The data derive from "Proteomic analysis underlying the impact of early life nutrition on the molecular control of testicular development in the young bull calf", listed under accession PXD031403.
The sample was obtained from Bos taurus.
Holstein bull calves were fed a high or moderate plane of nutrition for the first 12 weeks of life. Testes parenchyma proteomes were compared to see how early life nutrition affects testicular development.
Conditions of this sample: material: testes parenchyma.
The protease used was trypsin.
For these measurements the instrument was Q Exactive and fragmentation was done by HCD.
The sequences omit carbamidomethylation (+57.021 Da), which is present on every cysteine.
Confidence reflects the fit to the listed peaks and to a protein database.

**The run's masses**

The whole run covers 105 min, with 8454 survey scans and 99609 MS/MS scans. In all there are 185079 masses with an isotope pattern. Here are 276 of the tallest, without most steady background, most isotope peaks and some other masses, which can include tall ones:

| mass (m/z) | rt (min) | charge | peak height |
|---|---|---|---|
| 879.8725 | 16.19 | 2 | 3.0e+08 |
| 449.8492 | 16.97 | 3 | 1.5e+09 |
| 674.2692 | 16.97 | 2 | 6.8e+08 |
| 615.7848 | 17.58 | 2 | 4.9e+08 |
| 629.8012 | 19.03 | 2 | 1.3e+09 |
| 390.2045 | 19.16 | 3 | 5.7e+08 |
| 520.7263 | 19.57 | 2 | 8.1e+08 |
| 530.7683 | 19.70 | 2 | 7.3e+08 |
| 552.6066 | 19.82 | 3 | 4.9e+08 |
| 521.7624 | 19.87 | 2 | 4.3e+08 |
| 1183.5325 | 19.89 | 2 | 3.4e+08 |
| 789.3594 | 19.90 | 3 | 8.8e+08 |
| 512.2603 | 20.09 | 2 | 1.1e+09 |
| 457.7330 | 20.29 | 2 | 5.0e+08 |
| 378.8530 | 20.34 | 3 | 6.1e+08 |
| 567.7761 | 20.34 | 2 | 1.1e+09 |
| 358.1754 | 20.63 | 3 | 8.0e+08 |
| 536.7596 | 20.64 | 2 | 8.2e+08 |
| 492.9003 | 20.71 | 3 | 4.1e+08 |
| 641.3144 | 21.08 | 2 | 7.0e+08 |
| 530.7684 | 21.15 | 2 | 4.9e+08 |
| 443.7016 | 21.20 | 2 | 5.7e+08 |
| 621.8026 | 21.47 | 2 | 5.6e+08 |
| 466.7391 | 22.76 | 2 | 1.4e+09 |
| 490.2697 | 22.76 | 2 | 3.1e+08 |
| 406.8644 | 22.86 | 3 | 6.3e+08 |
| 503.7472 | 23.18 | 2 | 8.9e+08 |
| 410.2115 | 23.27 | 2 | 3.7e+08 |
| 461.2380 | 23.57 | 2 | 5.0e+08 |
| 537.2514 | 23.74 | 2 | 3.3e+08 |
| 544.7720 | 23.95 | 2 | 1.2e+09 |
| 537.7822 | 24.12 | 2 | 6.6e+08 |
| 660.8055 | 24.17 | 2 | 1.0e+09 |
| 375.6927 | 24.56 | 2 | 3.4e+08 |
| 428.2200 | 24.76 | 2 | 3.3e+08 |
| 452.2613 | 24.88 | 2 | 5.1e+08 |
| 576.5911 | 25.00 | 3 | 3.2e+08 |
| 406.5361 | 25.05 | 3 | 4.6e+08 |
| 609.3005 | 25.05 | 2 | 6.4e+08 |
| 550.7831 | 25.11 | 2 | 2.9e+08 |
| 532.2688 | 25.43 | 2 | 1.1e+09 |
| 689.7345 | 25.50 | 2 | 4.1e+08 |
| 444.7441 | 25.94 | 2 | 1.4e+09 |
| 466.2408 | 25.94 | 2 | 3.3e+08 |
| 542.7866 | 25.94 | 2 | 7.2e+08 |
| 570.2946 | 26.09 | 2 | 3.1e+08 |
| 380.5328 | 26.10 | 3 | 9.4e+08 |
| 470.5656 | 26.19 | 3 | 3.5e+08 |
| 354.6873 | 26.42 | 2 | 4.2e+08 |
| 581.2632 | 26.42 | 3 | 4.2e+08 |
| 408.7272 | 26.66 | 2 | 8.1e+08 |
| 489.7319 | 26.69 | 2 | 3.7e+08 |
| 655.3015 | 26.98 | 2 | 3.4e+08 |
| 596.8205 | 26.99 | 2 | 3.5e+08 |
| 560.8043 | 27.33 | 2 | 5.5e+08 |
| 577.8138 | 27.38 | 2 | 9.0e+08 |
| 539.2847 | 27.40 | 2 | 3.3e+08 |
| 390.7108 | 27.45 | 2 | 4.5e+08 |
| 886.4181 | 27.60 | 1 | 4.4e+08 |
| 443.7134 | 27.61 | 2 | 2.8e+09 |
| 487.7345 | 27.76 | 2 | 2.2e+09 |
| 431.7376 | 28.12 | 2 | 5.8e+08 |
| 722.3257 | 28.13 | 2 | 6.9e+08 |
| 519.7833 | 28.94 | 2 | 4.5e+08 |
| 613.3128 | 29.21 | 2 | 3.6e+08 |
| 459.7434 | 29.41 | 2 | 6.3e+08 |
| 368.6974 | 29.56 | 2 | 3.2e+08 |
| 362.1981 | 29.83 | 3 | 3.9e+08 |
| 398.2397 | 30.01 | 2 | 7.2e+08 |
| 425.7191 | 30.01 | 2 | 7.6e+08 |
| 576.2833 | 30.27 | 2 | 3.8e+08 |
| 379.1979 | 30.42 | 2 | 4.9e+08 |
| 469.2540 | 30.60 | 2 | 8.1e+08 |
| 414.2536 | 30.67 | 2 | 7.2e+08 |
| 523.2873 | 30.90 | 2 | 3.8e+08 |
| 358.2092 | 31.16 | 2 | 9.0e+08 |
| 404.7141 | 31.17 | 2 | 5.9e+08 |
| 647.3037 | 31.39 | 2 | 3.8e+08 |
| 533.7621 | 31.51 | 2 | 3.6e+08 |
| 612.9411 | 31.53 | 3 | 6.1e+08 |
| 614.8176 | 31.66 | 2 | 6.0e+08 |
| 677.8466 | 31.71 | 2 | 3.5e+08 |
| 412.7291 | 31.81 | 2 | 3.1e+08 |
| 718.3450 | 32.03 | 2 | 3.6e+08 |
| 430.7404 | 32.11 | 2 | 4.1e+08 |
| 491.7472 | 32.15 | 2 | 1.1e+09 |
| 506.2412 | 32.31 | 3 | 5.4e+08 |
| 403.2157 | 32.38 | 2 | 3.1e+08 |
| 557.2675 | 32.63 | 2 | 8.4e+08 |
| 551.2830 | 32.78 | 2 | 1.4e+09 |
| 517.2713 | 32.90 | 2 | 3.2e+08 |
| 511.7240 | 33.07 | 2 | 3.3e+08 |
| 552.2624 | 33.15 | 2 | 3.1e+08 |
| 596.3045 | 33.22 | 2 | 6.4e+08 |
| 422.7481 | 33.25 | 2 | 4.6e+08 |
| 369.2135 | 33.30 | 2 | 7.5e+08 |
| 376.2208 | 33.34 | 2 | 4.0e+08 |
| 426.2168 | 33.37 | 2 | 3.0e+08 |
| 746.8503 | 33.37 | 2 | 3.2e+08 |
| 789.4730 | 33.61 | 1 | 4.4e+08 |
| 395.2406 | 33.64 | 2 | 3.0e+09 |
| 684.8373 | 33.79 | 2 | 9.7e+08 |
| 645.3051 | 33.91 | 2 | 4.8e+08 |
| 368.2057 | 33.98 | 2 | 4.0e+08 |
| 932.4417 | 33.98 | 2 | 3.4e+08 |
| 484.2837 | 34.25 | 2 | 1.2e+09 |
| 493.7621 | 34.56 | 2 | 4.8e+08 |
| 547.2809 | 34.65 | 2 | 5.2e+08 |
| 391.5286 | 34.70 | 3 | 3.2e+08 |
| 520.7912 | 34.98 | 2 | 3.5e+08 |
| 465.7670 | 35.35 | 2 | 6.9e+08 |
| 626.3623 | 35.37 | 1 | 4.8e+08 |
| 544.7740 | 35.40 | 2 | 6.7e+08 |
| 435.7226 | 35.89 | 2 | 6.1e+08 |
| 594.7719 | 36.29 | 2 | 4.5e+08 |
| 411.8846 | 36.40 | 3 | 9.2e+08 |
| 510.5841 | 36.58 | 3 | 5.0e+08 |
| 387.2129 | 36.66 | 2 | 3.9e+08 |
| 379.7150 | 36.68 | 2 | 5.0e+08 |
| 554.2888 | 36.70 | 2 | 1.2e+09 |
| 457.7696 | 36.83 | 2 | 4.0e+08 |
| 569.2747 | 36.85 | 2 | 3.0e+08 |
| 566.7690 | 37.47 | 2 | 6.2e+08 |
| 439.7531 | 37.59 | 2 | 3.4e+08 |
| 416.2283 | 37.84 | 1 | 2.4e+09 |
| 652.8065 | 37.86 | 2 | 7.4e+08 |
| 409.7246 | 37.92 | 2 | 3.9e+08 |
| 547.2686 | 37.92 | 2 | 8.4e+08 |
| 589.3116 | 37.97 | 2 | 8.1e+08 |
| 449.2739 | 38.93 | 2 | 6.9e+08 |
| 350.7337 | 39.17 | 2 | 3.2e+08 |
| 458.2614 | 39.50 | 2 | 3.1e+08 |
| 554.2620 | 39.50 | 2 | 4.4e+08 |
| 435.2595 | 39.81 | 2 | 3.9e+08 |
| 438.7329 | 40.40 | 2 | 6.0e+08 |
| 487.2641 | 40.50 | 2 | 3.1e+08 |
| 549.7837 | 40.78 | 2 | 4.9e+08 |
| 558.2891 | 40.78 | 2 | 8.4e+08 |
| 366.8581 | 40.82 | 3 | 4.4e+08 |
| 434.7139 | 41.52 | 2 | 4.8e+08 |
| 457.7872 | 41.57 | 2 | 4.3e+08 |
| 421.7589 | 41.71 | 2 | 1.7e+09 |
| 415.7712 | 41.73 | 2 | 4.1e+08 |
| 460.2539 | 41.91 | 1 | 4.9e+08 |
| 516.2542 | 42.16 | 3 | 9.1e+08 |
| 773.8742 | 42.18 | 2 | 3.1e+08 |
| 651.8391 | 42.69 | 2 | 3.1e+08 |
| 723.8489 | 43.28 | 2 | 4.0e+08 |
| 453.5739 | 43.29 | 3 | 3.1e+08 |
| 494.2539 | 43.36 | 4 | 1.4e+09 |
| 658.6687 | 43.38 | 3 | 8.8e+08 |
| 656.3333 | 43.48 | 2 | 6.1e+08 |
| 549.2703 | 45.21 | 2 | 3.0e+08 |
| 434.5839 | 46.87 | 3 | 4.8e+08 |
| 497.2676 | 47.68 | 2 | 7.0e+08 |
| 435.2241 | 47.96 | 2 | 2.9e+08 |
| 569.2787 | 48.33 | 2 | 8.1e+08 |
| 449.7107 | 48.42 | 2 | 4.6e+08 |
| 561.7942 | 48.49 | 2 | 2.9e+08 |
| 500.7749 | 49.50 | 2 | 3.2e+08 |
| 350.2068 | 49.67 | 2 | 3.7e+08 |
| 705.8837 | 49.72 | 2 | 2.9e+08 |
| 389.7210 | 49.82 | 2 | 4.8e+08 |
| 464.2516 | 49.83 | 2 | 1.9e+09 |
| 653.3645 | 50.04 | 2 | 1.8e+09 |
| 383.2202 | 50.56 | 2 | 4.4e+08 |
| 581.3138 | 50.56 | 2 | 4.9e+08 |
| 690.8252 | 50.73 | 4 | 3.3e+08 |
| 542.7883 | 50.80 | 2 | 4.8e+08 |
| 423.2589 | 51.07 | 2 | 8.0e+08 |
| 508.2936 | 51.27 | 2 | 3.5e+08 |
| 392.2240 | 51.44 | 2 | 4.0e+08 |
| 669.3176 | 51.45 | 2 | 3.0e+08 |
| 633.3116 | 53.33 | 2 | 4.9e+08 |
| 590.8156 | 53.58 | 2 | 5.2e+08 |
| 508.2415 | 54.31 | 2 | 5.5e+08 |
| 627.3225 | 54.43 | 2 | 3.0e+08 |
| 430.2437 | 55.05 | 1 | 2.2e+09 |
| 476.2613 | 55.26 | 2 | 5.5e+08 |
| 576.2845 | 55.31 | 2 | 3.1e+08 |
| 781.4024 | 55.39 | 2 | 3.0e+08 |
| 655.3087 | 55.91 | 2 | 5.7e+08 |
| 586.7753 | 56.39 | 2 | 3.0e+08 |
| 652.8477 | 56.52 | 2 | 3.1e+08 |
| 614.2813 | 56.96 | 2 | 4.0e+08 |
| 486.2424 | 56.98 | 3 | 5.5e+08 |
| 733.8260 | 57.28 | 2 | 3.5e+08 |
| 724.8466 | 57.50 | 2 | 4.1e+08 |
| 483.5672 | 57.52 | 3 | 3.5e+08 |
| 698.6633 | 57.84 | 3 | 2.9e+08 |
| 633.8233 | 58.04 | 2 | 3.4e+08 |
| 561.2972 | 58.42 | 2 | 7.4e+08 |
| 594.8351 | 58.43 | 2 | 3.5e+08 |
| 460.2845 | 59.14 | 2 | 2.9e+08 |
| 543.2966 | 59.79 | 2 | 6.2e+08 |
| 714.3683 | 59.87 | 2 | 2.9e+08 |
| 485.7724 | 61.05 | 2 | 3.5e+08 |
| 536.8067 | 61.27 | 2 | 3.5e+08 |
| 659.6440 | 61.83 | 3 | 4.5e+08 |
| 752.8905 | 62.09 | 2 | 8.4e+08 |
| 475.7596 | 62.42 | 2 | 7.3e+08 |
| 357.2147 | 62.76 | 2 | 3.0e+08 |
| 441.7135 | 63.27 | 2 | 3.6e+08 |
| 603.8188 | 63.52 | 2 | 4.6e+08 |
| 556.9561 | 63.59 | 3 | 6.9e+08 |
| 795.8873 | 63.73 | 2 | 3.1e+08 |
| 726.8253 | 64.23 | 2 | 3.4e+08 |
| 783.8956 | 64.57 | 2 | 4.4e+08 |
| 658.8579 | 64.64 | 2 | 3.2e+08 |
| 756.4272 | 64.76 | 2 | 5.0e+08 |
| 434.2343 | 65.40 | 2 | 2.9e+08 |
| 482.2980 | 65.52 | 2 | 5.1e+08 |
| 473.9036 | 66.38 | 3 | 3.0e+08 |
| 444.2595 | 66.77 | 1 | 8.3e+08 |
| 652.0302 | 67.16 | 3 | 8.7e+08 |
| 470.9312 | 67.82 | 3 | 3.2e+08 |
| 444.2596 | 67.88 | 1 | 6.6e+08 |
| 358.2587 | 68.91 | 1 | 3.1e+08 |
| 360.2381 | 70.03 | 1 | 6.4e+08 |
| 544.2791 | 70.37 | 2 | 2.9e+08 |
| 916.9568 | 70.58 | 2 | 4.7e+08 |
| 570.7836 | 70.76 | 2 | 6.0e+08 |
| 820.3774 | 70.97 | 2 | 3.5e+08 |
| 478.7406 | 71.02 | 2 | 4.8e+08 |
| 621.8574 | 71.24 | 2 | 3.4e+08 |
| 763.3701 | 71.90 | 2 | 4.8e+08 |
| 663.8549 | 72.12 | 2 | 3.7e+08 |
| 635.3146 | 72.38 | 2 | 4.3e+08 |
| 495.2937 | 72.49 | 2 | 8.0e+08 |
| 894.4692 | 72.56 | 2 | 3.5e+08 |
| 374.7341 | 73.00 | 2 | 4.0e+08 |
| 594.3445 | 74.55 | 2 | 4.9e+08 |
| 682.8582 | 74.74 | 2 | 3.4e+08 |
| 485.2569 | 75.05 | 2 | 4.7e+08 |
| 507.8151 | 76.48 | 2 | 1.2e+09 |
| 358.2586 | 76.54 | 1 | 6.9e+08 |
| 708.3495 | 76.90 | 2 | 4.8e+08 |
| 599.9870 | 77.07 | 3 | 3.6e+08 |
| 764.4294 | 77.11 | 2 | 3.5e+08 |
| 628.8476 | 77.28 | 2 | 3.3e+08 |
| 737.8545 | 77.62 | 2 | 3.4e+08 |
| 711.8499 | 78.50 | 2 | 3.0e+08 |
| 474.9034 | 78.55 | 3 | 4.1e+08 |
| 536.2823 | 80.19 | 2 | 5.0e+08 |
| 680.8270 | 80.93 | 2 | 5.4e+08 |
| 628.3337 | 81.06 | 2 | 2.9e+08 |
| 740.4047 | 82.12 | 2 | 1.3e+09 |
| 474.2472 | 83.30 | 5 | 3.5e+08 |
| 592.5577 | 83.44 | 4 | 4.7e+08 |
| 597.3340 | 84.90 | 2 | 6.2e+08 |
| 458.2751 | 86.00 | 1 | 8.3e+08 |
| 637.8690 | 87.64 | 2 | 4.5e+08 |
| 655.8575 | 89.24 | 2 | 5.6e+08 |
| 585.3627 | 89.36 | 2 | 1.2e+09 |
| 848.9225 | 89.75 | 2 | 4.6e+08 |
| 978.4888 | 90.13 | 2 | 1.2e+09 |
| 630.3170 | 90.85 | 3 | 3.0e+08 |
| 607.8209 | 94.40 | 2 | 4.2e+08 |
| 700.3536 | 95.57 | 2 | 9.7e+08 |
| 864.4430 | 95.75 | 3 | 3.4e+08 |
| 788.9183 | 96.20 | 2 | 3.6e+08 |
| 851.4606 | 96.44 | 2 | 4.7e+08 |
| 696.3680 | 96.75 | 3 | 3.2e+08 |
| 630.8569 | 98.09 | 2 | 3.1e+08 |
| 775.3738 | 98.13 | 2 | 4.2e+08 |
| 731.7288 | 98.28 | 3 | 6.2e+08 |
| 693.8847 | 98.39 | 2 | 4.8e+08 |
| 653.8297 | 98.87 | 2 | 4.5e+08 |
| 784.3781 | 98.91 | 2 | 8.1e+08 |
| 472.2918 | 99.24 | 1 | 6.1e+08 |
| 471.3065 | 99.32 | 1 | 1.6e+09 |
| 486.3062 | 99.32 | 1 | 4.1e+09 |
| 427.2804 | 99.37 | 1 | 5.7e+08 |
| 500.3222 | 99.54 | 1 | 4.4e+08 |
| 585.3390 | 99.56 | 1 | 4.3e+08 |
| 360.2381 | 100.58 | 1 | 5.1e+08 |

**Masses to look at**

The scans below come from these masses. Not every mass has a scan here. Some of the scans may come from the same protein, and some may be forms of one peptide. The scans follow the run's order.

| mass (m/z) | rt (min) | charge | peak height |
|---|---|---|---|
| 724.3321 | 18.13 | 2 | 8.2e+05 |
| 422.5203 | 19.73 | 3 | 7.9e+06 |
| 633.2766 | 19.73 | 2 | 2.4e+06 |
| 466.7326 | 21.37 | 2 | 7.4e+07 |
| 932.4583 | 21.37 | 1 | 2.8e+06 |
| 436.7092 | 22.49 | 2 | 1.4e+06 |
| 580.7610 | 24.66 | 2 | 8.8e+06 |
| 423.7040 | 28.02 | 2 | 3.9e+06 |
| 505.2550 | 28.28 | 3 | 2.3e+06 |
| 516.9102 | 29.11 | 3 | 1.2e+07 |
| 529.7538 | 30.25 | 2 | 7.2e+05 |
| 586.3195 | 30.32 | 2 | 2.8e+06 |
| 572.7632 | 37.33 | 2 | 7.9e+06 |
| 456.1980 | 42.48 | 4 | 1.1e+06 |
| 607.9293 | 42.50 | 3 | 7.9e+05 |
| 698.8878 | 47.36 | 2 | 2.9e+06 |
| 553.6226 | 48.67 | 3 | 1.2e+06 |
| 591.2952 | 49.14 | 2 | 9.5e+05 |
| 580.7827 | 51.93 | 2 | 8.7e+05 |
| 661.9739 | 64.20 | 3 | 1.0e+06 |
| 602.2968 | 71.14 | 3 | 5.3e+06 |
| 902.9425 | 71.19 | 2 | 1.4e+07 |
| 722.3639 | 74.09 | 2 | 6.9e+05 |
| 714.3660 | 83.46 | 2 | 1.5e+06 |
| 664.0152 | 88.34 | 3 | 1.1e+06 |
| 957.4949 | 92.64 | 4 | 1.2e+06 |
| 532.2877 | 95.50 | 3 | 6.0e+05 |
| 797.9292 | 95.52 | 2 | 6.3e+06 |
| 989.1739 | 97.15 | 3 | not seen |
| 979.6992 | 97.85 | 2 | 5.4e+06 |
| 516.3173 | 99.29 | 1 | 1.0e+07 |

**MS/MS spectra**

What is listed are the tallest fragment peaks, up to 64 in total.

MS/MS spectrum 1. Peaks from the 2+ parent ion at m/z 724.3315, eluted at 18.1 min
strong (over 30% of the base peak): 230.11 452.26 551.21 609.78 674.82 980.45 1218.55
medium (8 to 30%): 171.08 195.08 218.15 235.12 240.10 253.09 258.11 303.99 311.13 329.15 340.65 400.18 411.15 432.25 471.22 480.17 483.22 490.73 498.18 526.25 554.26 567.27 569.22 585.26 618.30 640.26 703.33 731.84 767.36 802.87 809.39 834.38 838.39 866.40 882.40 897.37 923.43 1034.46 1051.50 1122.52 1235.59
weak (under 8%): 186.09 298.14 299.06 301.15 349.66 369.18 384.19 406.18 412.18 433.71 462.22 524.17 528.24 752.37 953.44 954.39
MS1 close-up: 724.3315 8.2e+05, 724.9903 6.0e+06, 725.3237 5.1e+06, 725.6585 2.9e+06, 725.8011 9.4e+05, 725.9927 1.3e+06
Top hit: TQPSAETDGEPSTK
Conf.: 0.90
Source protein: Myosin IXB (MYO9B, E1BNV7)
Ion assignments: 432.25 is y4; 618.30 is y6 +GE; 834.38 is y8 +TD; 1034.46 is y10 +AE; 1218.55 is y12 +PS; 609.78 is y12^2+; 230.11 is b2 +TQ

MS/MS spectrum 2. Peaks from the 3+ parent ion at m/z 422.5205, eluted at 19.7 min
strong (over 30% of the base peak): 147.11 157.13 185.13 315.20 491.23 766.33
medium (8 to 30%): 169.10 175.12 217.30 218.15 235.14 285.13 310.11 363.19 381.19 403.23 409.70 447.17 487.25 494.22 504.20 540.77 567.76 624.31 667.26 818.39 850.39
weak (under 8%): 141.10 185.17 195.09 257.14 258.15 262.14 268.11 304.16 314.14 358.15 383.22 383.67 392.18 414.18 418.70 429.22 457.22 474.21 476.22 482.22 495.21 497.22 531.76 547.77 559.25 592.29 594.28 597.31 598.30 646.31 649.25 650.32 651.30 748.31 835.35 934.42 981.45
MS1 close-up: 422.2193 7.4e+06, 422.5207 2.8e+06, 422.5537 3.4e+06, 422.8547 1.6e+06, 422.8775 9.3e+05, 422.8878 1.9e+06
Top hit: MFHEETQTDK
Conf.: 0.90
Source protein: C-1-tetrahydrofolate synthase, cytoplasmic (MTHFD1, A4FUD0)
Ion assignments: 147.11 is y1 +K; 262.14 is y2 +D; 363.19 is y3 +T; 592.29 is y5 +TQ; 850.39 is y7 +EE; 494.22 is y8^2+ +H; 567.76 is y9^2+ +F; 559.25 is y9-NH3^2+

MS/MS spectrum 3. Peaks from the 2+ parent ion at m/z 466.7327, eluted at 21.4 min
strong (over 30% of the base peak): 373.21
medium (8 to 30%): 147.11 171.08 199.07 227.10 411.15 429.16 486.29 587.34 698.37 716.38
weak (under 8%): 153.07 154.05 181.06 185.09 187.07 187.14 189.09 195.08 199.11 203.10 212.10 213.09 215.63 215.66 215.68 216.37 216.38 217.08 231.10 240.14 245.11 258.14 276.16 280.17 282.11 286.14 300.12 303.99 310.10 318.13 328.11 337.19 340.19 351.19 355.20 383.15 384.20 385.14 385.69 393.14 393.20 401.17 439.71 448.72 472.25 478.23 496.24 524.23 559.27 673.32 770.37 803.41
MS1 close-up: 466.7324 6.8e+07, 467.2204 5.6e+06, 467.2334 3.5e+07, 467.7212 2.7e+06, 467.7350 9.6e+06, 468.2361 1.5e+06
Top hit: ESETLPEK
Conf.: 0.99
Source protein: Caveolae associated protein 1 (CAVIN1, E1BNE7)
Ion assignments: 147.11 is y1 +K; 276.16 is y2 +E; 373.21 is y3 +P; 486.29 is y4 +L; 587.34 is y5 +T; 716.38 is y6 +E; 803.41 is y7 +S; 217.08 is b2 +ES; 258.14 is y2-H2O; 355.20 is y3-H2O; 698.37 is y6-H2O; 393.20 is y7-H2O^2+; 199.07 is b2-H2O; 328.11 is b3-H2O; 429.16 is b4-H2O; 189.09 is a2; 318.13 is a3; 199.11 is int. PE-CO; 203.10 is int. ET-CO; 213.09 is int. ET-H2O; 227.10 is int. PE; 231.10 is int. ET; 340.19 is int. LPE

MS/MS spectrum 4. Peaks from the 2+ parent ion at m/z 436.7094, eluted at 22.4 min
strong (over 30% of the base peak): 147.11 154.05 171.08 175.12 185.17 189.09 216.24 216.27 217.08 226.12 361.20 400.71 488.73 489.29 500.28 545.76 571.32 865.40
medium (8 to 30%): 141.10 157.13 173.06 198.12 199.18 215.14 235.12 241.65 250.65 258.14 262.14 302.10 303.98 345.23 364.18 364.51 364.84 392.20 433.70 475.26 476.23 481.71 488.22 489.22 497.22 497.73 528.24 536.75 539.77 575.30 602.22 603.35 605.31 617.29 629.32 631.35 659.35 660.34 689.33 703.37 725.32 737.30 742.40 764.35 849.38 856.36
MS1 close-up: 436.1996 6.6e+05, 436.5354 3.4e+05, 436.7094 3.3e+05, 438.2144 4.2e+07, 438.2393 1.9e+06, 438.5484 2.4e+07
Top hit: DGEAPLDR
Conf.: 0.90
Source protein: Methyl-CpG binding domain protein 3 (MBD3, A0AAA9T4U1)
Ion assignments: 175.12 is y1 +R; 500.28 is y4 +PLD; 250.65 is y4^2+; 571.32 is y5 +A; 173.06 is b2 +DG; 302.10 is b3 +E

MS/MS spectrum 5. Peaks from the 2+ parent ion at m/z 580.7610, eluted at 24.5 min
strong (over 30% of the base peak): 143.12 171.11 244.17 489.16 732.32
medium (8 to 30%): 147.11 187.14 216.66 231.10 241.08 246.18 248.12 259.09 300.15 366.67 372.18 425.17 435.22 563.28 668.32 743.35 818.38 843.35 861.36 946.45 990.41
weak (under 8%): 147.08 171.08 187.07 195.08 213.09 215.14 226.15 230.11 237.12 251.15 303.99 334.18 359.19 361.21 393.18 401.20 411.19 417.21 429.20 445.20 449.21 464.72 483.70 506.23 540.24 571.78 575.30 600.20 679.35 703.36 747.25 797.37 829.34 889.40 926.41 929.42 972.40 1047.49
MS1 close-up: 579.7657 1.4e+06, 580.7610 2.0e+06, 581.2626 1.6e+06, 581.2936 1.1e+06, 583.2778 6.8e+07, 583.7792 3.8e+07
Top hit: GLEEPEM(+15.99)DPK
Conf.: 0.99
Source protein: Heterogeneous nuclear ribonucleoprotein U-like protein 2 (HNRNPUL2, E1BNQ9)
Ion assignments: 147.11 is y1 +K; 244.17 is y2 +P; 359.19 is y3 +D; 506.23 is y4 +M(+15.99); 732.32 is y6 +PE; 366.67 is y6^2+; 861.36 is y7 +E; 990.41 is y8 +E; 171.11 is b2 +GL; 300.15 is b3 +E; 429.20 is b4 +E; 226.15 is y2-H2O; 668.32 is y6-CH4SO; 797.37 is y7-CH4SO; 843.35 is y7-H2O; 926.41 is y8-CH4SO; 972.40 is y8-H2O; 411.19 is b4-H2O; 143.12 is a2; 401.20 is a4; 213.09 is int. DP; 231.10 is int. EE-CO; 241.08 is int. EE-H2O; 259.09 is int. EE; 372.18 is int. LEE; 489.16 is int. PEM(+15.99)D

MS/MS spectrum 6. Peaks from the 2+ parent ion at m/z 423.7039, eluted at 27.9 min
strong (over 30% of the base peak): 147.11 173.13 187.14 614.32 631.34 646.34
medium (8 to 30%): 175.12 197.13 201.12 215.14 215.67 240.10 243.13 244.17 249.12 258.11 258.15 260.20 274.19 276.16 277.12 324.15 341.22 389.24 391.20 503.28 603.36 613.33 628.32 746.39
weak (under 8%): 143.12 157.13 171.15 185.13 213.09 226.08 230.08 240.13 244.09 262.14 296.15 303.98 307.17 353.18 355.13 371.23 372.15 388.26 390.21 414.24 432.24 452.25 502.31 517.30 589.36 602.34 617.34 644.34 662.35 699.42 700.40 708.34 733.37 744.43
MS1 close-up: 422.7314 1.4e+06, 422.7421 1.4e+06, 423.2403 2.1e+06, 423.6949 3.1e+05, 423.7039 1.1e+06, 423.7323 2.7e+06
Top hit: NDFEPPK
Conf.: 0.90
Source protein: Myosin IXB (MYO9B, E1BNV7)
Ion assignments: 147.11 is y1 +K; 244.17 is y2 +P; 341.22 is y3 +P; 230.08 is b2 +ND; 452.25 is y4-H2O

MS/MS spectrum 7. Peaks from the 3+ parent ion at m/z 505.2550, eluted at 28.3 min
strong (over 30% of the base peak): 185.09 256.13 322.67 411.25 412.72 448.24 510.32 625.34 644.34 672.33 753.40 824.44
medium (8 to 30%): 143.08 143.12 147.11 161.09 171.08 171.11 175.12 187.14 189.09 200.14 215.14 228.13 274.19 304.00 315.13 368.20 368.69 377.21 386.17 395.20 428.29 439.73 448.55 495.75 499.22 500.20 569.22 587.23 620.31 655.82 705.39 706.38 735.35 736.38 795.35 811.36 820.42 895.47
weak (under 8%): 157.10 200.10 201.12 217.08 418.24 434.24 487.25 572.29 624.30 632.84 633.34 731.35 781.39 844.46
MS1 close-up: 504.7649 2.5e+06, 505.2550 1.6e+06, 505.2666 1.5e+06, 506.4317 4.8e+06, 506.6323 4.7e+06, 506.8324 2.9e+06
Top hit: AVPGSEESLPEDRK
Conf.: 0.90
Source protein: Myosin IXB (MYO9B, E1BNV7)
Ion assignments: 147.11 is y1 +K; 418.24 is y3 +DR; 644.34 is y5 +PE; 322.67 is y5^2+; 844.46 is y7 +SL; 487.25 is y8^2+ +E; 672.33 is y12^2+; 448.55 is y12^3+; 171.11 is b2 +AV; 143.12 is a2

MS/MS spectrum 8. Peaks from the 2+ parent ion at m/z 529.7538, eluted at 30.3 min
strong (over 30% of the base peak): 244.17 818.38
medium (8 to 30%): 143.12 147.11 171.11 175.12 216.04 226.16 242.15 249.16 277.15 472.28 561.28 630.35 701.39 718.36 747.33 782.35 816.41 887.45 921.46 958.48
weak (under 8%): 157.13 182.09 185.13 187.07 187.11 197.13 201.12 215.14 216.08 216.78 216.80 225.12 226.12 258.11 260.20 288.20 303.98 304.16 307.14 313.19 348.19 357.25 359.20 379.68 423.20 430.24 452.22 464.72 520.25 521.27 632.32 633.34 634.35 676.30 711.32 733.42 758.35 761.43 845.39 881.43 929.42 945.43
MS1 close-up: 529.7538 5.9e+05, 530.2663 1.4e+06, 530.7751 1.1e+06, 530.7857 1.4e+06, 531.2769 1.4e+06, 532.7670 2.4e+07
Top hit: LYAMQTGM(+15.99)K
Conf.: 0.85
Source protein: Vacuolar protein sorting-associated protein VTA1 homolog (VTA1, Q32L63)
Ion assignments: 147.11 is y1 +K; 452.22 is y4 +TGM(+15.99); 711.32 is y6 +MQ; 782.35 is y7 +A; 945.43 is y8 +Y; 277.15 is b2 +LY; 348.19 is b3 +A; 718.36 is y7-CH4SO; 249.16 is a2

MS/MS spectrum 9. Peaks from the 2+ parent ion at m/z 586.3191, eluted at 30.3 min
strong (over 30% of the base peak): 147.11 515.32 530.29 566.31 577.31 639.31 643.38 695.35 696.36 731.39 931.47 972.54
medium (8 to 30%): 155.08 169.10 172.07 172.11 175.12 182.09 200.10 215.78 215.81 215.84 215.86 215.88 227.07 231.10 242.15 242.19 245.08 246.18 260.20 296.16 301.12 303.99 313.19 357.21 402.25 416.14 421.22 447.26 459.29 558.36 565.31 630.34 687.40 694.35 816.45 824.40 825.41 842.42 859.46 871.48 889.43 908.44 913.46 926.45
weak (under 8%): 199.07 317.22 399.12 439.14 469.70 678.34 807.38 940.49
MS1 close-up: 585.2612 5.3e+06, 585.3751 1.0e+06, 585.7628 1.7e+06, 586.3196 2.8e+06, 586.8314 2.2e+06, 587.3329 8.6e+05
Top hit: QALQTDPTAVK
Conf.: 0.99
Source protein: Myosin IXB (MYO9B, E1BNV7)
Ion assignments: 147.11 is y1 +K; 246.18 is y2 +V; 317.22 is y3 +A; 515.32 is y5 +PT; 630.34 is y6 +D; 731.39 is y7 +T; 859.46 is y8 +Q; 972.54 is y9 +L; 200.10 is b2 +QA; 313.19 is b3 +L; 842.42 is y8-NH3; 421.22 is y8-H2O^2+; 182.09 is b2-H2O; 296.16 is b3-NH3; 639.31 is b6-H2O; 908.44 is b9-H2O; 172.11 is a2; 577.31 is precursor-H2O^2+
Looks chimeric with: NGEDIPVAQTK (2+, m/z 586.30): 172.07 is b2; 301.12 is b3; 416.14 is b4; 447.26 is y4; 643.38 is y6

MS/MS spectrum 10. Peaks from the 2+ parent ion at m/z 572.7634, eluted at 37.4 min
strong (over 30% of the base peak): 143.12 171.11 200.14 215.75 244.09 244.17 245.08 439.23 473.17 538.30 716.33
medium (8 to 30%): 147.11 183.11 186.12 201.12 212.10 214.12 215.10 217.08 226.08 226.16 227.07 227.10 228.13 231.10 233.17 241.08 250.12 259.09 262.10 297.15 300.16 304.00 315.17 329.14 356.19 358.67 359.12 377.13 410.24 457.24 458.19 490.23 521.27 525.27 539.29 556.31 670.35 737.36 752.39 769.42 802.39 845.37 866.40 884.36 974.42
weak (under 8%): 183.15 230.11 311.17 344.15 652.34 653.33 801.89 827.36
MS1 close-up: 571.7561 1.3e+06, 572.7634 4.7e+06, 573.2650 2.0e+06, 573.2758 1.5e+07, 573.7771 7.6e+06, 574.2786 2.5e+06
Compared with scan 5, the neutral mass is about 16.00 Da lighter. The peaks in common include that scan's b2, b3, y1 and y2. Moved by the same mass, divided by the ion's charge: that scan's y4 to 490.23, y6 to 716.33, y6^2+ to 358.67, y7 to 845.37, y8 to 974.42.
Top hit: GLEEPEMDPK
Conf.: 0.99
Source protein: Heterogeneous nuclear ribonucleoprotein U-like protein 2 (HNRNPUL2, E1BNQ9)
Ion assignments: 147.11 is y1 +K; 244.17 is y2 +P; 490.23 is y4 +MD; 716.33 is y6 +PE; 358.67 is y6^2+; 845.37 is y7 +E; 974.42 is y8 +E; 171.11 is b2 +GL; 300.16 is b3 +E; 226.16 is y2-H2O; 827.36 is y7-H2O; 143.12 is a2; 473.17 is int. PEMD
Looks chimeric with: NLQTVNVDEN (2+, m/z 573.28): 228.13 is b2; 262.10 is y2; 356.19 is b3; 377.13 is y3; 457.24 is b4; 556.31 is b5; 670.35 is b6; 769.42 is b7

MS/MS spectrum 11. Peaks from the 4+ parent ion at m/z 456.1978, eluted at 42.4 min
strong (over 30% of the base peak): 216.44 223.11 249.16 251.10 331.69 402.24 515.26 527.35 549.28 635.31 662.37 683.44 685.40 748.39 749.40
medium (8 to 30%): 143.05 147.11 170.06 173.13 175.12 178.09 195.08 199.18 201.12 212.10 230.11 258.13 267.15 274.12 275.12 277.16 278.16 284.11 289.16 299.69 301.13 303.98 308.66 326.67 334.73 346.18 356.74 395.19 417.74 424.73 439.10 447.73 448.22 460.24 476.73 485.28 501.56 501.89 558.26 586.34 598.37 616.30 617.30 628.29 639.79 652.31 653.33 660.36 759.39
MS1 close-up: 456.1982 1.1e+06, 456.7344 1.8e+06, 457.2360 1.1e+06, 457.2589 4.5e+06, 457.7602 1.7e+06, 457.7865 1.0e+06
Top hit: DWQNYYYHHPQDR
Conf.: 0.90
Source protein: Heterogeneous nuclear ribonucleoprotein U-like protein 2 (HNRNPUL2, E1BNQ9)
Ion assignments: 175.12 is y1 +R; 515.26 is y4 +PQD; 258.13 is y4^2+; 652.31 is y5 +H; 326.67 is y5^2+; 395.19 is y6^2+ +H; 476.73 is y7^2+ +Y; 558.26 is y8^2+ +Y; 639.79 is y9^2+ +Y; 284.11 is b2-H2O; 274.12 is a2
Looks chimeric with: YSLM(+15.99)INR (2+, m/z 456.73): 251.10 is b2; 289.16 is y2; 402.24 is y3; 549.28 is y4; 662.37 is y5; 749.40 is y6

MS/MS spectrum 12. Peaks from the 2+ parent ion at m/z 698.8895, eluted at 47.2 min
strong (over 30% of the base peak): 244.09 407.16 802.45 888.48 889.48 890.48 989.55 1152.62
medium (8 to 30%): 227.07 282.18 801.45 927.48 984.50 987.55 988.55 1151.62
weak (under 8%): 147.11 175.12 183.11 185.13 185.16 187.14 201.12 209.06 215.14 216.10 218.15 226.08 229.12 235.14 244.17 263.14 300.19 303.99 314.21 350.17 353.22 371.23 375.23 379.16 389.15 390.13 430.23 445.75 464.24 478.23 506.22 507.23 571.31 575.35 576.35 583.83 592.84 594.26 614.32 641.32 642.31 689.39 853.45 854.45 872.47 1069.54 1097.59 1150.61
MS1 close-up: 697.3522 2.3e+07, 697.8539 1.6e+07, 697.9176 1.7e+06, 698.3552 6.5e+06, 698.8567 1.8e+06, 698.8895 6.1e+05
Top hit: VTVLGPSATPETPK
Conf.: 0.90
Source protein: Myosin IXB (MYO9B, E1BNV7)
Ion assignments: 147.11 is y1 +K; 244.17 is y2 +P; 571.31 is y5 +PET; 927.48 is y9; 464.24 is y9^2+; 984.50 is y10 +G; 1097.59 is y11 +L; 201.12 is b2 +VT; 300.19 is b3 +V; 183.11 is b2-H2O; 282.18 is b3-H2O

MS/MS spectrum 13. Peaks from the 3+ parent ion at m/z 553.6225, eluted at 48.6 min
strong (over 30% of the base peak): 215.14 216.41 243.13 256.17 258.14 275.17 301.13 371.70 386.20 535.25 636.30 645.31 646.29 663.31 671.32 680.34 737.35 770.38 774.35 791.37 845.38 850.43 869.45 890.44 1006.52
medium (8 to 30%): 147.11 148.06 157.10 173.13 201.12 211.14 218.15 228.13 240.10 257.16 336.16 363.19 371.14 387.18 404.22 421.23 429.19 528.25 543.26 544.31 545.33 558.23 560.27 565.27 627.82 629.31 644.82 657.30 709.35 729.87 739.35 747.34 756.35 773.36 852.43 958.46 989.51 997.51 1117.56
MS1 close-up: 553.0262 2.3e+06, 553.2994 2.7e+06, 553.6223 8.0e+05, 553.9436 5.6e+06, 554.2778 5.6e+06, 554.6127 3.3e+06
Top hit: unknown
Several fragments fit a peptide of similar m/z: LEYHQVVQQMEQK (3+, m/z 553.94): 147.11 is y1; 243.13 is b2; 275.17 is y2; 404.22 is y3; 535.25 is y4; 543.26 is b4; 663.31 is y5; 671.32 is b5; 770.38 is b6; 791.37 is y6; 869.45 is b7; 890.44 is y7; 989.51 is y8; 997.51 is b8; 1117.56 is y9

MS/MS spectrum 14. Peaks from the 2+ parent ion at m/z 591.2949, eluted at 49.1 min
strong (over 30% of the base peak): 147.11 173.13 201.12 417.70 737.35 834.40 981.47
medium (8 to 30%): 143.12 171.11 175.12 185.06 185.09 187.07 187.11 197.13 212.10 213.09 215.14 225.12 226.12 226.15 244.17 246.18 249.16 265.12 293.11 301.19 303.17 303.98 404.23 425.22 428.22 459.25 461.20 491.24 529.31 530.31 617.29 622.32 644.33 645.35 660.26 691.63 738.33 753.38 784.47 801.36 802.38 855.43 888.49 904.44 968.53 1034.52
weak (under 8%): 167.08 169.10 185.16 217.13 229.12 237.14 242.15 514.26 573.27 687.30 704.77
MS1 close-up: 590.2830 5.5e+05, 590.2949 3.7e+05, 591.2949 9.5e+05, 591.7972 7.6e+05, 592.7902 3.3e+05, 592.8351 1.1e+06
Top hit: TVFPDYTNPK
Conf.: 0.99
Source protein: Maltase-glucoamylase (MGAM, A0ABI0NWJ5)
Ion assignments: 147.11 is y1 +K; 244.17 is y2 +P; 459.25 is y4 +TN; 622.32 is y5 +Y; 737.35 is y6 +D; 834.40 is y7 +P; 417.70 is y7^2+; 981.47 is y8 +F; 491.24 is y8^2+; 201.12 is b2 +TV; 226.15 is y2-H2O; 173.13 is a2; 185.09 is int. PD-CO; 212.10 is int. NP; 213.09 is int. PD; 265.12 is int. YT

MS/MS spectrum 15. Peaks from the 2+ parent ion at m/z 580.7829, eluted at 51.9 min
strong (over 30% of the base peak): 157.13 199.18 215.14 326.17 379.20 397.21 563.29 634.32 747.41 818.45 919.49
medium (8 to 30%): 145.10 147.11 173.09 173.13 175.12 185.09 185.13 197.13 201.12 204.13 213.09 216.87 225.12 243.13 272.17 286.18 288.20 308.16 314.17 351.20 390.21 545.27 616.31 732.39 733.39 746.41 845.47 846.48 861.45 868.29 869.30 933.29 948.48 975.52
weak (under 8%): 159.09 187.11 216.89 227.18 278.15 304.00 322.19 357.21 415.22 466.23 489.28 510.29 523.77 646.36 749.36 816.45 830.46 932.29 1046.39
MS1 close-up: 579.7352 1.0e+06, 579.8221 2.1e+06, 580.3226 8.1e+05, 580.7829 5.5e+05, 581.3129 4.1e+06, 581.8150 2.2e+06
Top hit: DPSDGSIVWGK
Conf.: 0.90
Source protein: Maltase-glucoamylase (MGAM, A0ABI0NWJ5)
Ion assignments: 147.11 is y1 +K; 204.13 is y2 +G; 390.21 is y3 +W; 489.28 is y4 +V; 861.45 is y8; 948.48 is y9 +S; 213.09 is b2 +DP; 187.11 is y2-NH3; 466.23 is y9-NH3^2+; 185.09 is a2; 159.09 is W immonium
Looks chimeric with: EITALAPSTMK (2+, m/z 581.31): 243.13 is b2; 278.15 is y2; 379.20 is y3; 415.22 is b4; 563.29 is y5; 634.32 is y6; 747.41 is y7; 818.45 is y8; 919.49 is y9

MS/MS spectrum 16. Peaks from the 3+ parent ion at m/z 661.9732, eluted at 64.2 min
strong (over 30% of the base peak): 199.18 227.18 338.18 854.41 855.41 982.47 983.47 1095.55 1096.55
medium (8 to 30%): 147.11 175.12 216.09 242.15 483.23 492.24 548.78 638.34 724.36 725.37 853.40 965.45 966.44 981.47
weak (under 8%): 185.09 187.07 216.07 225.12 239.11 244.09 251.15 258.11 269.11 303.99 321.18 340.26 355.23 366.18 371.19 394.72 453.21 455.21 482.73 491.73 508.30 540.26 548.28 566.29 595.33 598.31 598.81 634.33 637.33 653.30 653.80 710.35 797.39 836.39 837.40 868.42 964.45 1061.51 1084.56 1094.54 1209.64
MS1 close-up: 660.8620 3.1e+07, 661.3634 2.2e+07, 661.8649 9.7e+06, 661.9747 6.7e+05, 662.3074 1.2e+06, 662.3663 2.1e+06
Top hit: ETGGEEWVLDASDSPVHR
Conf.: 0.99
Source protein: Myosin IXB (MYO9B, E1BNV7)
Ion assignments: 175.12 is y1 +R; 508.30 is y4 +PVH; 595.33 is y5 +S; 710.35 is y6 +D; 797.39 is y7 +S; 868.42 is y8 +A; 983.47 is y9 +D; 492.24 is y9^2+; 1096.55 is y10 +L; 548.78 is y10^2+; 598.31 is y11^2+ +V; 965.45 is y9-H2O; 966.44 is y9-NH3; 483.23 is y9-H2O^2+; 540.26 is y10-NH3^2+; 244.09 is int. GGE; 598.81 is y11^2+ isotope
Looks chimeric with: IIIQESALDYR (2+, m/z 660.86): 227.18 is b2; 338.18 is y2; 340.26 is b3; 453.21 is y3; 566.29 is y4; 637.33 is y5; 724.36 is y6; 853.40 is y7; 981.47 is y8; 1094.54 is y9

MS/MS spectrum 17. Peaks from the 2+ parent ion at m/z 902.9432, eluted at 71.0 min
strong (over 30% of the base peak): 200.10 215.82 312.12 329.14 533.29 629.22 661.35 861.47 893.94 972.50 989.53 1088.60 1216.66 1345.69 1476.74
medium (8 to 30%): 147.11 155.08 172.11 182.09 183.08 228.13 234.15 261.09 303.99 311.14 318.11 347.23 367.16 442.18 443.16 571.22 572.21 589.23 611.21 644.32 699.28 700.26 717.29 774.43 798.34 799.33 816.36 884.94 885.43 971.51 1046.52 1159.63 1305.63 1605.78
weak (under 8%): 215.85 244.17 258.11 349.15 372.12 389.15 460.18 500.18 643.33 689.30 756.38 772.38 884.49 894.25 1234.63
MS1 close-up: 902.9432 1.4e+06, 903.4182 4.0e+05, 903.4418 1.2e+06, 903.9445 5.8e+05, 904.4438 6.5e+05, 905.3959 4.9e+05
Top hit: QAEMEGAVQSIQGELSK
Conf.: 0.99
Source protein: Caveolae associated protein 1 (CAVIN1, E1BNE7)
Ion assignments: 147.11 is y1 +K; 234.15 is y2 +S; 347.23 is y3 +L; 533.29 is y5 +GE; 661.35 is y6 +Q; 774.43 is y7 +I; 861.47 is y8 +S; 989.53 is y9 +Q; 1088.60 is y10 +V; 1159.63 is y11 +A; 1216.66 is y12 +G; 1345.69 is y13 +E; 1476.74 is y14 +M; 1605.78 is y15 +E; 200.10 is b2 +QA; 329.14 is b3 +E; 589.23 is b5 +ME; 717.29 is b7 +GA; 816.36 is b8 +V; 644.32 is y6-NH3; 971.51 is y9-H2O; 972.50 is y9-NH3; 182.09 is b2-H2O; 183.08 is b2-NH3; 311.14 is b3-H2O; 312.12 is b3-NH3; 442.18 is b4-H2O; 443.16 is b4-NH3; 571.22 is b5-H2O; 572.21 is b5-NH3; 629.22 is b6-NH3; 699.28 is b7-H2O; 700.26 is b7-NH3; 798.34 is b8-H2O; 799.33 is b8-NH3; 172.11 is a2; 893.94 is precursor-H2O^2+; 228.13 is int. VQ; 258.11 is int. EGA; 261.09 is int. EM; 318.11 is int. MEG; 389.15 is int. MEGA

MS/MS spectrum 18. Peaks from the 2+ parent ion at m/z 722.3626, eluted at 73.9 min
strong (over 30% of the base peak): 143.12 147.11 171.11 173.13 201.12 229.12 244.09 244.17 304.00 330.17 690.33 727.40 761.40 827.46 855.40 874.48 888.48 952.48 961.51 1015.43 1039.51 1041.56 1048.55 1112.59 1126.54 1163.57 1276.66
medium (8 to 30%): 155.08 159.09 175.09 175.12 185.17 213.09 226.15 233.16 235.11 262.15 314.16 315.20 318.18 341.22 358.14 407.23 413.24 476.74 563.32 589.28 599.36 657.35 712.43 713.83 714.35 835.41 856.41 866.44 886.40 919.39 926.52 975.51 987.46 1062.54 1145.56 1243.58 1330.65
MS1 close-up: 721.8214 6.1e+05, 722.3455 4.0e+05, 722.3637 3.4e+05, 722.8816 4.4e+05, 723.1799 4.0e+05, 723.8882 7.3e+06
Top hit: LGFSSPYEGVLM(+15.99)K
Conf.: 0.99
Source protein: Myosin IXB (MYO9B, E1BNV7)
Ion assignments: 147.11 is y1 +K; 407.23 is y3 +LM(+15.99); 563.32 is y5 +GV; 952.48 is y8 +PYE; 476.74 is y8^2+; 1039.51 is y9 +S; 1126.54 is y10 +S; 171.11 is b2 +LG; 318.18 is b3 +F; 888.48 is y8-CH4SO; 975.51 is y9-CH4SO; 1062.54 is y10-CH4SO; 143.12 is a2
Looks chimeric with: ISMADVDLNVAAPK (2+, m/z 722.38): 201.12 is b2; 244.17 is y2; 315.20 is y3; 712.43 is y7; 827.46 is y8; 926.52 is y9; 1041.56 is y10; 1112.59 is y11

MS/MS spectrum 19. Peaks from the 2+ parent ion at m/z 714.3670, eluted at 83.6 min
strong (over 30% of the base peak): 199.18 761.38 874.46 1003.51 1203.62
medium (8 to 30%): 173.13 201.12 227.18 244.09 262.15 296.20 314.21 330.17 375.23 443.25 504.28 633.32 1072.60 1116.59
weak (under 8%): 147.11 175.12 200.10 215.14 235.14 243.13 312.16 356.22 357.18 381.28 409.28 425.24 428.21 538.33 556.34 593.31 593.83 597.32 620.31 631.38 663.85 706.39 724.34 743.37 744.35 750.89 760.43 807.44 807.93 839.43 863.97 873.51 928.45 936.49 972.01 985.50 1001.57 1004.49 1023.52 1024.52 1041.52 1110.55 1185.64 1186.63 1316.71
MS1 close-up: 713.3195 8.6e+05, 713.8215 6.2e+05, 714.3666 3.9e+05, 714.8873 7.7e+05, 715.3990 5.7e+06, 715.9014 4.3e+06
Compared with scan 18, the neutral mass is about 15.99 Da lighter. Shared peaks include that scan's y1. Shifted by that mass: that scan's y8 to 936.49, y9 to 1023.52, y10 to 1110.55.
Top hit: LGFSSPYEGVLMK
Conf.: 0.80
Source protein: Myosin IXB (MYO9B, E1BNV7), if the peptide is right
Ion assignments: 147.11 is y1 +K; 839.43 is y7; 936.49 is y8 +P; 1023.52 is y9 +S; 1110.55 is y10 +S; 620.31 is y11-H2O^2+
Looks chimeric with: DQIAQLEASLAAAK (2+, m/z 714.89): 244.09 is b2; 357.18 is b3; 428.21 is b4; 631.38 is y7; 760.43 is y8; 873.51 is y9; 1001.57 is y10; 1072.60 is y11

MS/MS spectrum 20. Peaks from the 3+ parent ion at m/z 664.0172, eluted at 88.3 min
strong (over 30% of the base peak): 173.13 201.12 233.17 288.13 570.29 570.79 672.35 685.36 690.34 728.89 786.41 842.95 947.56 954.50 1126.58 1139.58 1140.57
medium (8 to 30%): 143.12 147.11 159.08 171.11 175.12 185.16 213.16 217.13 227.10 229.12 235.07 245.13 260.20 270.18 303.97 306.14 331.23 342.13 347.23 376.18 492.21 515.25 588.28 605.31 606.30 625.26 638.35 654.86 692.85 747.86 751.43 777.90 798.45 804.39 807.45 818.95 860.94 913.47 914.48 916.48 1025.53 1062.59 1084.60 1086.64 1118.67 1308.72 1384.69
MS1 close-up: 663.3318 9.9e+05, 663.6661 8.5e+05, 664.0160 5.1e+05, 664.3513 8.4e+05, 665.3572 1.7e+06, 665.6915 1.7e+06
Top hit: GTFLDLGDSHPVLYQSLK
Conf.: 0.99
Source protein: Ubiquitin-protein ligase E3A (UBE3A, A4IFN7)
Ion assignments: 147.11 is y1 +K; 260.20 is y2 +L; 347.23 is y3 +S; 638.35 is y5 +YQ; 751.43 is y6 +L; 947.56 is y8 +PV; 1084.60 is y9 +H; 672.35 is y12^2+ +GDS; 728.89 is y13^2+ +L; 786.41 is y14^2+ +D; 842.95 is y15^2+ +L; 916.48 is y16^2+ +F; 159.08 is b2 +GT; 306.14 is b3 +F; 777.90 is y14-NH3^2+; 288.13 is b3-H2O; 913.47 is b17-H2O^2+; 376.18 is int. FLD
Looks chimeric with: M(+15.99)SGSLLPFPEDLGISSHGK (3+, m/z 663.33): 235.07 is b2; 492.21 is b5; 515.25 is y5; 685.36 is y7; 798.45 is y8

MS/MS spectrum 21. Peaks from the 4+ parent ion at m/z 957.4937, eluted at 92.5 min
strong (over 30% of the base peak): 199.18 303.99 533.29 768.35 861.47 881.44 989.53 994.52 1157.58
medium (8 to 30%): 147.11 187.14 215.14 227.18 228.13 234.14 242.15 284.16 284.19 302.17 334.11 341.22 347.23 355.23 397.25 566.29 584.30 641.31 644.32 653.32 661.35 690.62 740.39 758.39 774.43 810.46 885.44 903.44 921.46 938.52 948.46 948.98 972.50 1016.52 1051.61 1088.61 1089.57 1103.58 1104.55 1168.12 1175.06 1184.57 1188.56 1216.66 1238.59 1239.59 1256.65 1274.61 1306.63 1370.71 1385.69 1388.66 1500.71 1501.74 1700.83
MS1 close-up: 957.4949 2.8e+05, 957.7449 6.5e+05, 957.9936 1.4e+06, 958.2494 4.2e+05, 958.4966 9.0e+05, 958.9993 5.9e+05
Relative to scan 17, this peptide measures about 2022.07 Da heavier. Recurring here: that scan's y3, y5, y6, y7, y8, y9, y10 and y12.
Top hit: IIGAVDQIQLTQAQLEERQAEM(+15.99)EGAVQSIQGELSK
Conf.: 0.99
Source protein: Caveolae associated protein 1 (CAVIN1, E1BNE7)
Ion assignments: 147.11 is y1 +K; 234.14 is y2 +S; 347.23 is y3 +L; 533.29 is y5 +GE; 661.35 is y6 +Q; 774.43 is y7 +I; 861.47 is y8 +S; 989.53 is y9 +Q; 1088.61 is y10 +V; 1216.66 is y12 +GA; 1238.59 is y22^2+; 1388.66 is y25^2+ +TQA; 227.18 is b2 +II; 284.19 is b3 +G; 355.23 is b4 +A; 810.46 is b8; 938.52 is b9 +Q; 1051.61 is b10 +L; 1103.58 is b20^2+; 1168.12 is b21^2+ +E; 644.32 is y6-NH3; 972.50 is y9-NH3; 1500.71 is y27-NH3^2+; 199.18 is a2; 228.13 is int. VQ; 242.15 is int. QI; 334.11 is int. M(+15.99)EG; 341.22 is int. IGAV
Looks chimeric with: TLSLDEVYLIDSGAQYK (2+, m/z 957.99): 215.14 is b2; 302.17 is b3; 566.29 is y5; 653.32 is y6; 768.35 is y7; 921.46 is b8; 994.52 is y9; 1157.58 is y10; 1256.65 is y11; 1385.69 is y12; 1700.83 is y15

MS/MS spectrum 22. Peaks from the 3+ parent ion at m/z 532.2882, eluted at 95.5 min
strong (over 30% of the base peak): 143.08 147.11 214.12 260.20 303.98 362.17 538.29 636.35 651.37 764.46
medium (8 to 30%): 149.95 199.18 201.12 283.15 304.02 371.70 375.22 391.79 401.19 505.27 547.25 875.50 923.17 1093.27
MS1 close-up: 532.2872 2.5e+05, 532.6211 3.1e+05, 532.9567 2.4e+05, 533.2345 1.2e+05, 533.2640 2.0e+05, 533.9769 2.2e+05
Top hit: AAAAPSSFQLLYDLK
Conf.: 0.99
Source protein: C-1-tetrahydrofolate synthase, cytoplasmic (MTHFD1, A4FUD0)
Ion assignments: 147.11 is y1 +K; 260.20 is y2 +L; 375.22 is y3 +D; 538.29 is y4 +Y; 651.37 is y5 +L; 764.46 is y6 +L; 143.08 is b2 +AA; 214.12 is b3 +A; 505.27 is int. LLYD

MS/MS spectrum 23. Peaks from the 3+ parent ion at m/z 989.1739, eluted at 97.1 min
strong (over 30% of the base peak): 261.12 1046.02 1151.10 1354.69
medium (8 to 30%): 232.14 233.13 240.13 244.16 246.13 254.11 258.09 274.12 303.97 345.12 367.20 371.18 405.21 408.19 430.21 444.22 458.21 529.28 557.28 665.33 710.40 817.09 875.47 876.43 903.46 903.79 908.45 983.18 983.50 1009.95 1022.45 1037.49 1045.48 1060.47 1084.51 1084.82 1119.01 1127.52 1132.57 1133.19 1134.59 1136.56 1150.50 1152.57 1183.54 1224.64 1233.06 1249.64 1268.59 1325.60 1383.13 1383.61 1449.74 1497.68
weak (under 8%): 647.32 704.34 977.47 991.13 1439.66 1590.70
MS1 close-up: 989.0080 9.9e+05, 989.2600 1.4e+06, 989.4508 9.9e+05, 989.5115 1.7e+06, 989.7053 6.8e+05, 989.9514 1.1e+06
Top hit: EKPYFPIPEDYTFIQNVPLEDRVR
Conf.: 0.60
Source protein: Heterogeneous nuclear ribonucleoprotein U (HNRNPU, A2VDN7), if the peptide is right
Ion assignments: 1046.02 is y17^2+; 1151.10 is y19^2+ +PI; 1224.64 is y20^2+ +F; 1354.69 is y22^2+ +PY; 903.46 is y22^3+; 665.33 is b5; 875.47 is b7 +PI; 240.13 is b2-H2O; 647.32 is b5-H2O; 1084.51 is b9-NH3; 983.18 is precursor-H2O^3+; 983.50 is precursor-NH3^3+; 408.19 is int. PYF; 903.79 is y22^3+ isotope
Looks chimeric with: SPCIVFADADLDNAVEFAHQGVFYHQGQCCIAASR (4+, m/z 989.20): 345.12 is b3; 458.21 is b4; 557.28 is b5; 704.34 is b6; 1022.45 is y9; 1150.50 is y10

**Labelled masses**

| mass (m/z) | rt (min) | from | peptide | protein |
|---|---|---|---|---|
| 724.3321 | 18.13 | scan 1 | TQPSAETDGEPSTK | MYO9B |
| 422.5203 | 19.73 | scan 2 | MFHEETQTDK | MTHFD1 |
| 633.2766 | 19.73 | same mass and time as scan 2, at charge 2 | MFHEETQTDK | MTHFD1 |
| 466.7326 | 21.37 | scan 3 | ESETLPEK | CAVIN1 |
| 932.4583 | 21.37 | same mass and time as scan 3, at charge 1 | ESETLPEK | CAVIN1 |
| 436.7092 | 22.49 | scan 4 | DGEAPLDR | MBD3 |
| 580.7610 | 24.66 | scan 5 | GLEEPEM(+15.99)DPK | HNRNPUL2 |
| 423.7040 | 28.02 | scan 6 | NDFEPPK | MYO9B |
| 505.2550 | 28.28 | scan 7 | AVPGSEESLPEDRK | MYO9B |
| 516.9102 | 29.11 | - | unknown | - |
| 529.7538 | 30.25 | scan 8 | LYAMQTGM(+15.99)K | VTA1 |
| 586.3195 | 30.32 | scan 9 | QALQTDPTAVK | MYO9B |
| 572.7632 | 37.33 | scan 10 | GLEEPEMDPK | HNRNPUL2 |
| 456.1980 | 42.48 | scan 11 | DWQNYYYHHPQDR | HNRNPUL2 |
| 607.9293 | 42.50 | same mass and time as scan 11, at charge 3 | DWQNYYYHHPQDR | HNRNPUL2 |
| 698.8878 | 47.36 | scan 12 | VTVLGPSATPETPK | MYO9B |
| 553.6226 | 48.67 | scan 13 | unknown | - |
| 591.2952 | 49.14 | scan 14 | TVFPDYTNPK | MGAM |
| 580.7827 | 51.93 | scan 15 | DPSDGSIVWGK | MGAM |
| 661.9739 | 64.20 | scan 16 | ETGGEEWVLDASDSPVHR | MYO9B |
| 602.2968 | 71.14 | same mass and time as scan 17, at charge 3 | QAEMEGAVQSIQGELSK | CAVIN1 |
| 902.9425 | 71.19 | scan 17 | QAEMEGAVQSIQGELSK | CAVIN1 |
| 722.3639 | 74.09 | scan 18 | LGFSSPYEGVLM(+15.99)K | MYO9B |
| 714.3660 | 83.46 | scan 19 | LGFSSPYEGVLMK (uncertain) | MYO9B, if the peptide is right |
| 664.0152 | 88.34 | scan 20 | GTFLDLGDSHPVLYQSLK | UBE3A |
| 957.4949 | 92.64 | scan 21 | IIGAVDQIQLTQAQLEERQAEM(+15.99)EGAVQSIQGELSK | CAVIN1 |
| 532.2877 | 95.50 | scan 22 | AAAAPSSFQLLYDLK | MTHFD1 |
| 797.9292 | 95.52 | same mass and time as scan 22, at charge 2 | AAAAPSSFQLLYDLK | MTHFD1 |
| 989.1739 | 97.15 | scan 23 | EKPYFPIPEDYTFIQNVPLEDRVR (uncertain) | HNRNPU, if the peptide is right |
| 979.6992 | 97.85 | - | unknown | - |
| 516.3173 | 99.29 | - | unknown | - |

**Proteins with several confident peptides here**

- Scans 1, 6, 7, 9, 12, 16 and 18: 7 peptides of Myosin IXB (MYO9B, E1BNV7). These scans cover residues 74-91, 1185-1198, 1260-1273, 1373-1386, 1607-1613, 1748-1758 and 1922-1934 of its 2160 residues. Scan 19 may belong here too.
- Scans 2 and 22: 2 peptides of C-1-tetrahydrofolate synthase, cytoplasmic (MTHFD1, A4FUD0). These scans cover residues 464-473 and 805-819 of its 935 residues.
- Scans 3, 17 and 21: 3 peptides of Caveolae associated protein 1 (CAVIN1, E1BNE7). These scans cover residues 127-161 and 240-247 of its 456 residues.
- Scans 5, 10 and 11: 2 peptides of Heterogeneous nuclear ribonucleoprotein U-like protein 2 (HNRNPUL2, E1BNQ9). These scans cover residues 498-507 and 723-735 of its 749 residues.
- Scans 14 and 15: 2 peptides of Maltase-glucoamylase (MGAM, A0ABI0NWJ5). These scans cover residues 468-477 and 1315-1325 of its 1850 residues.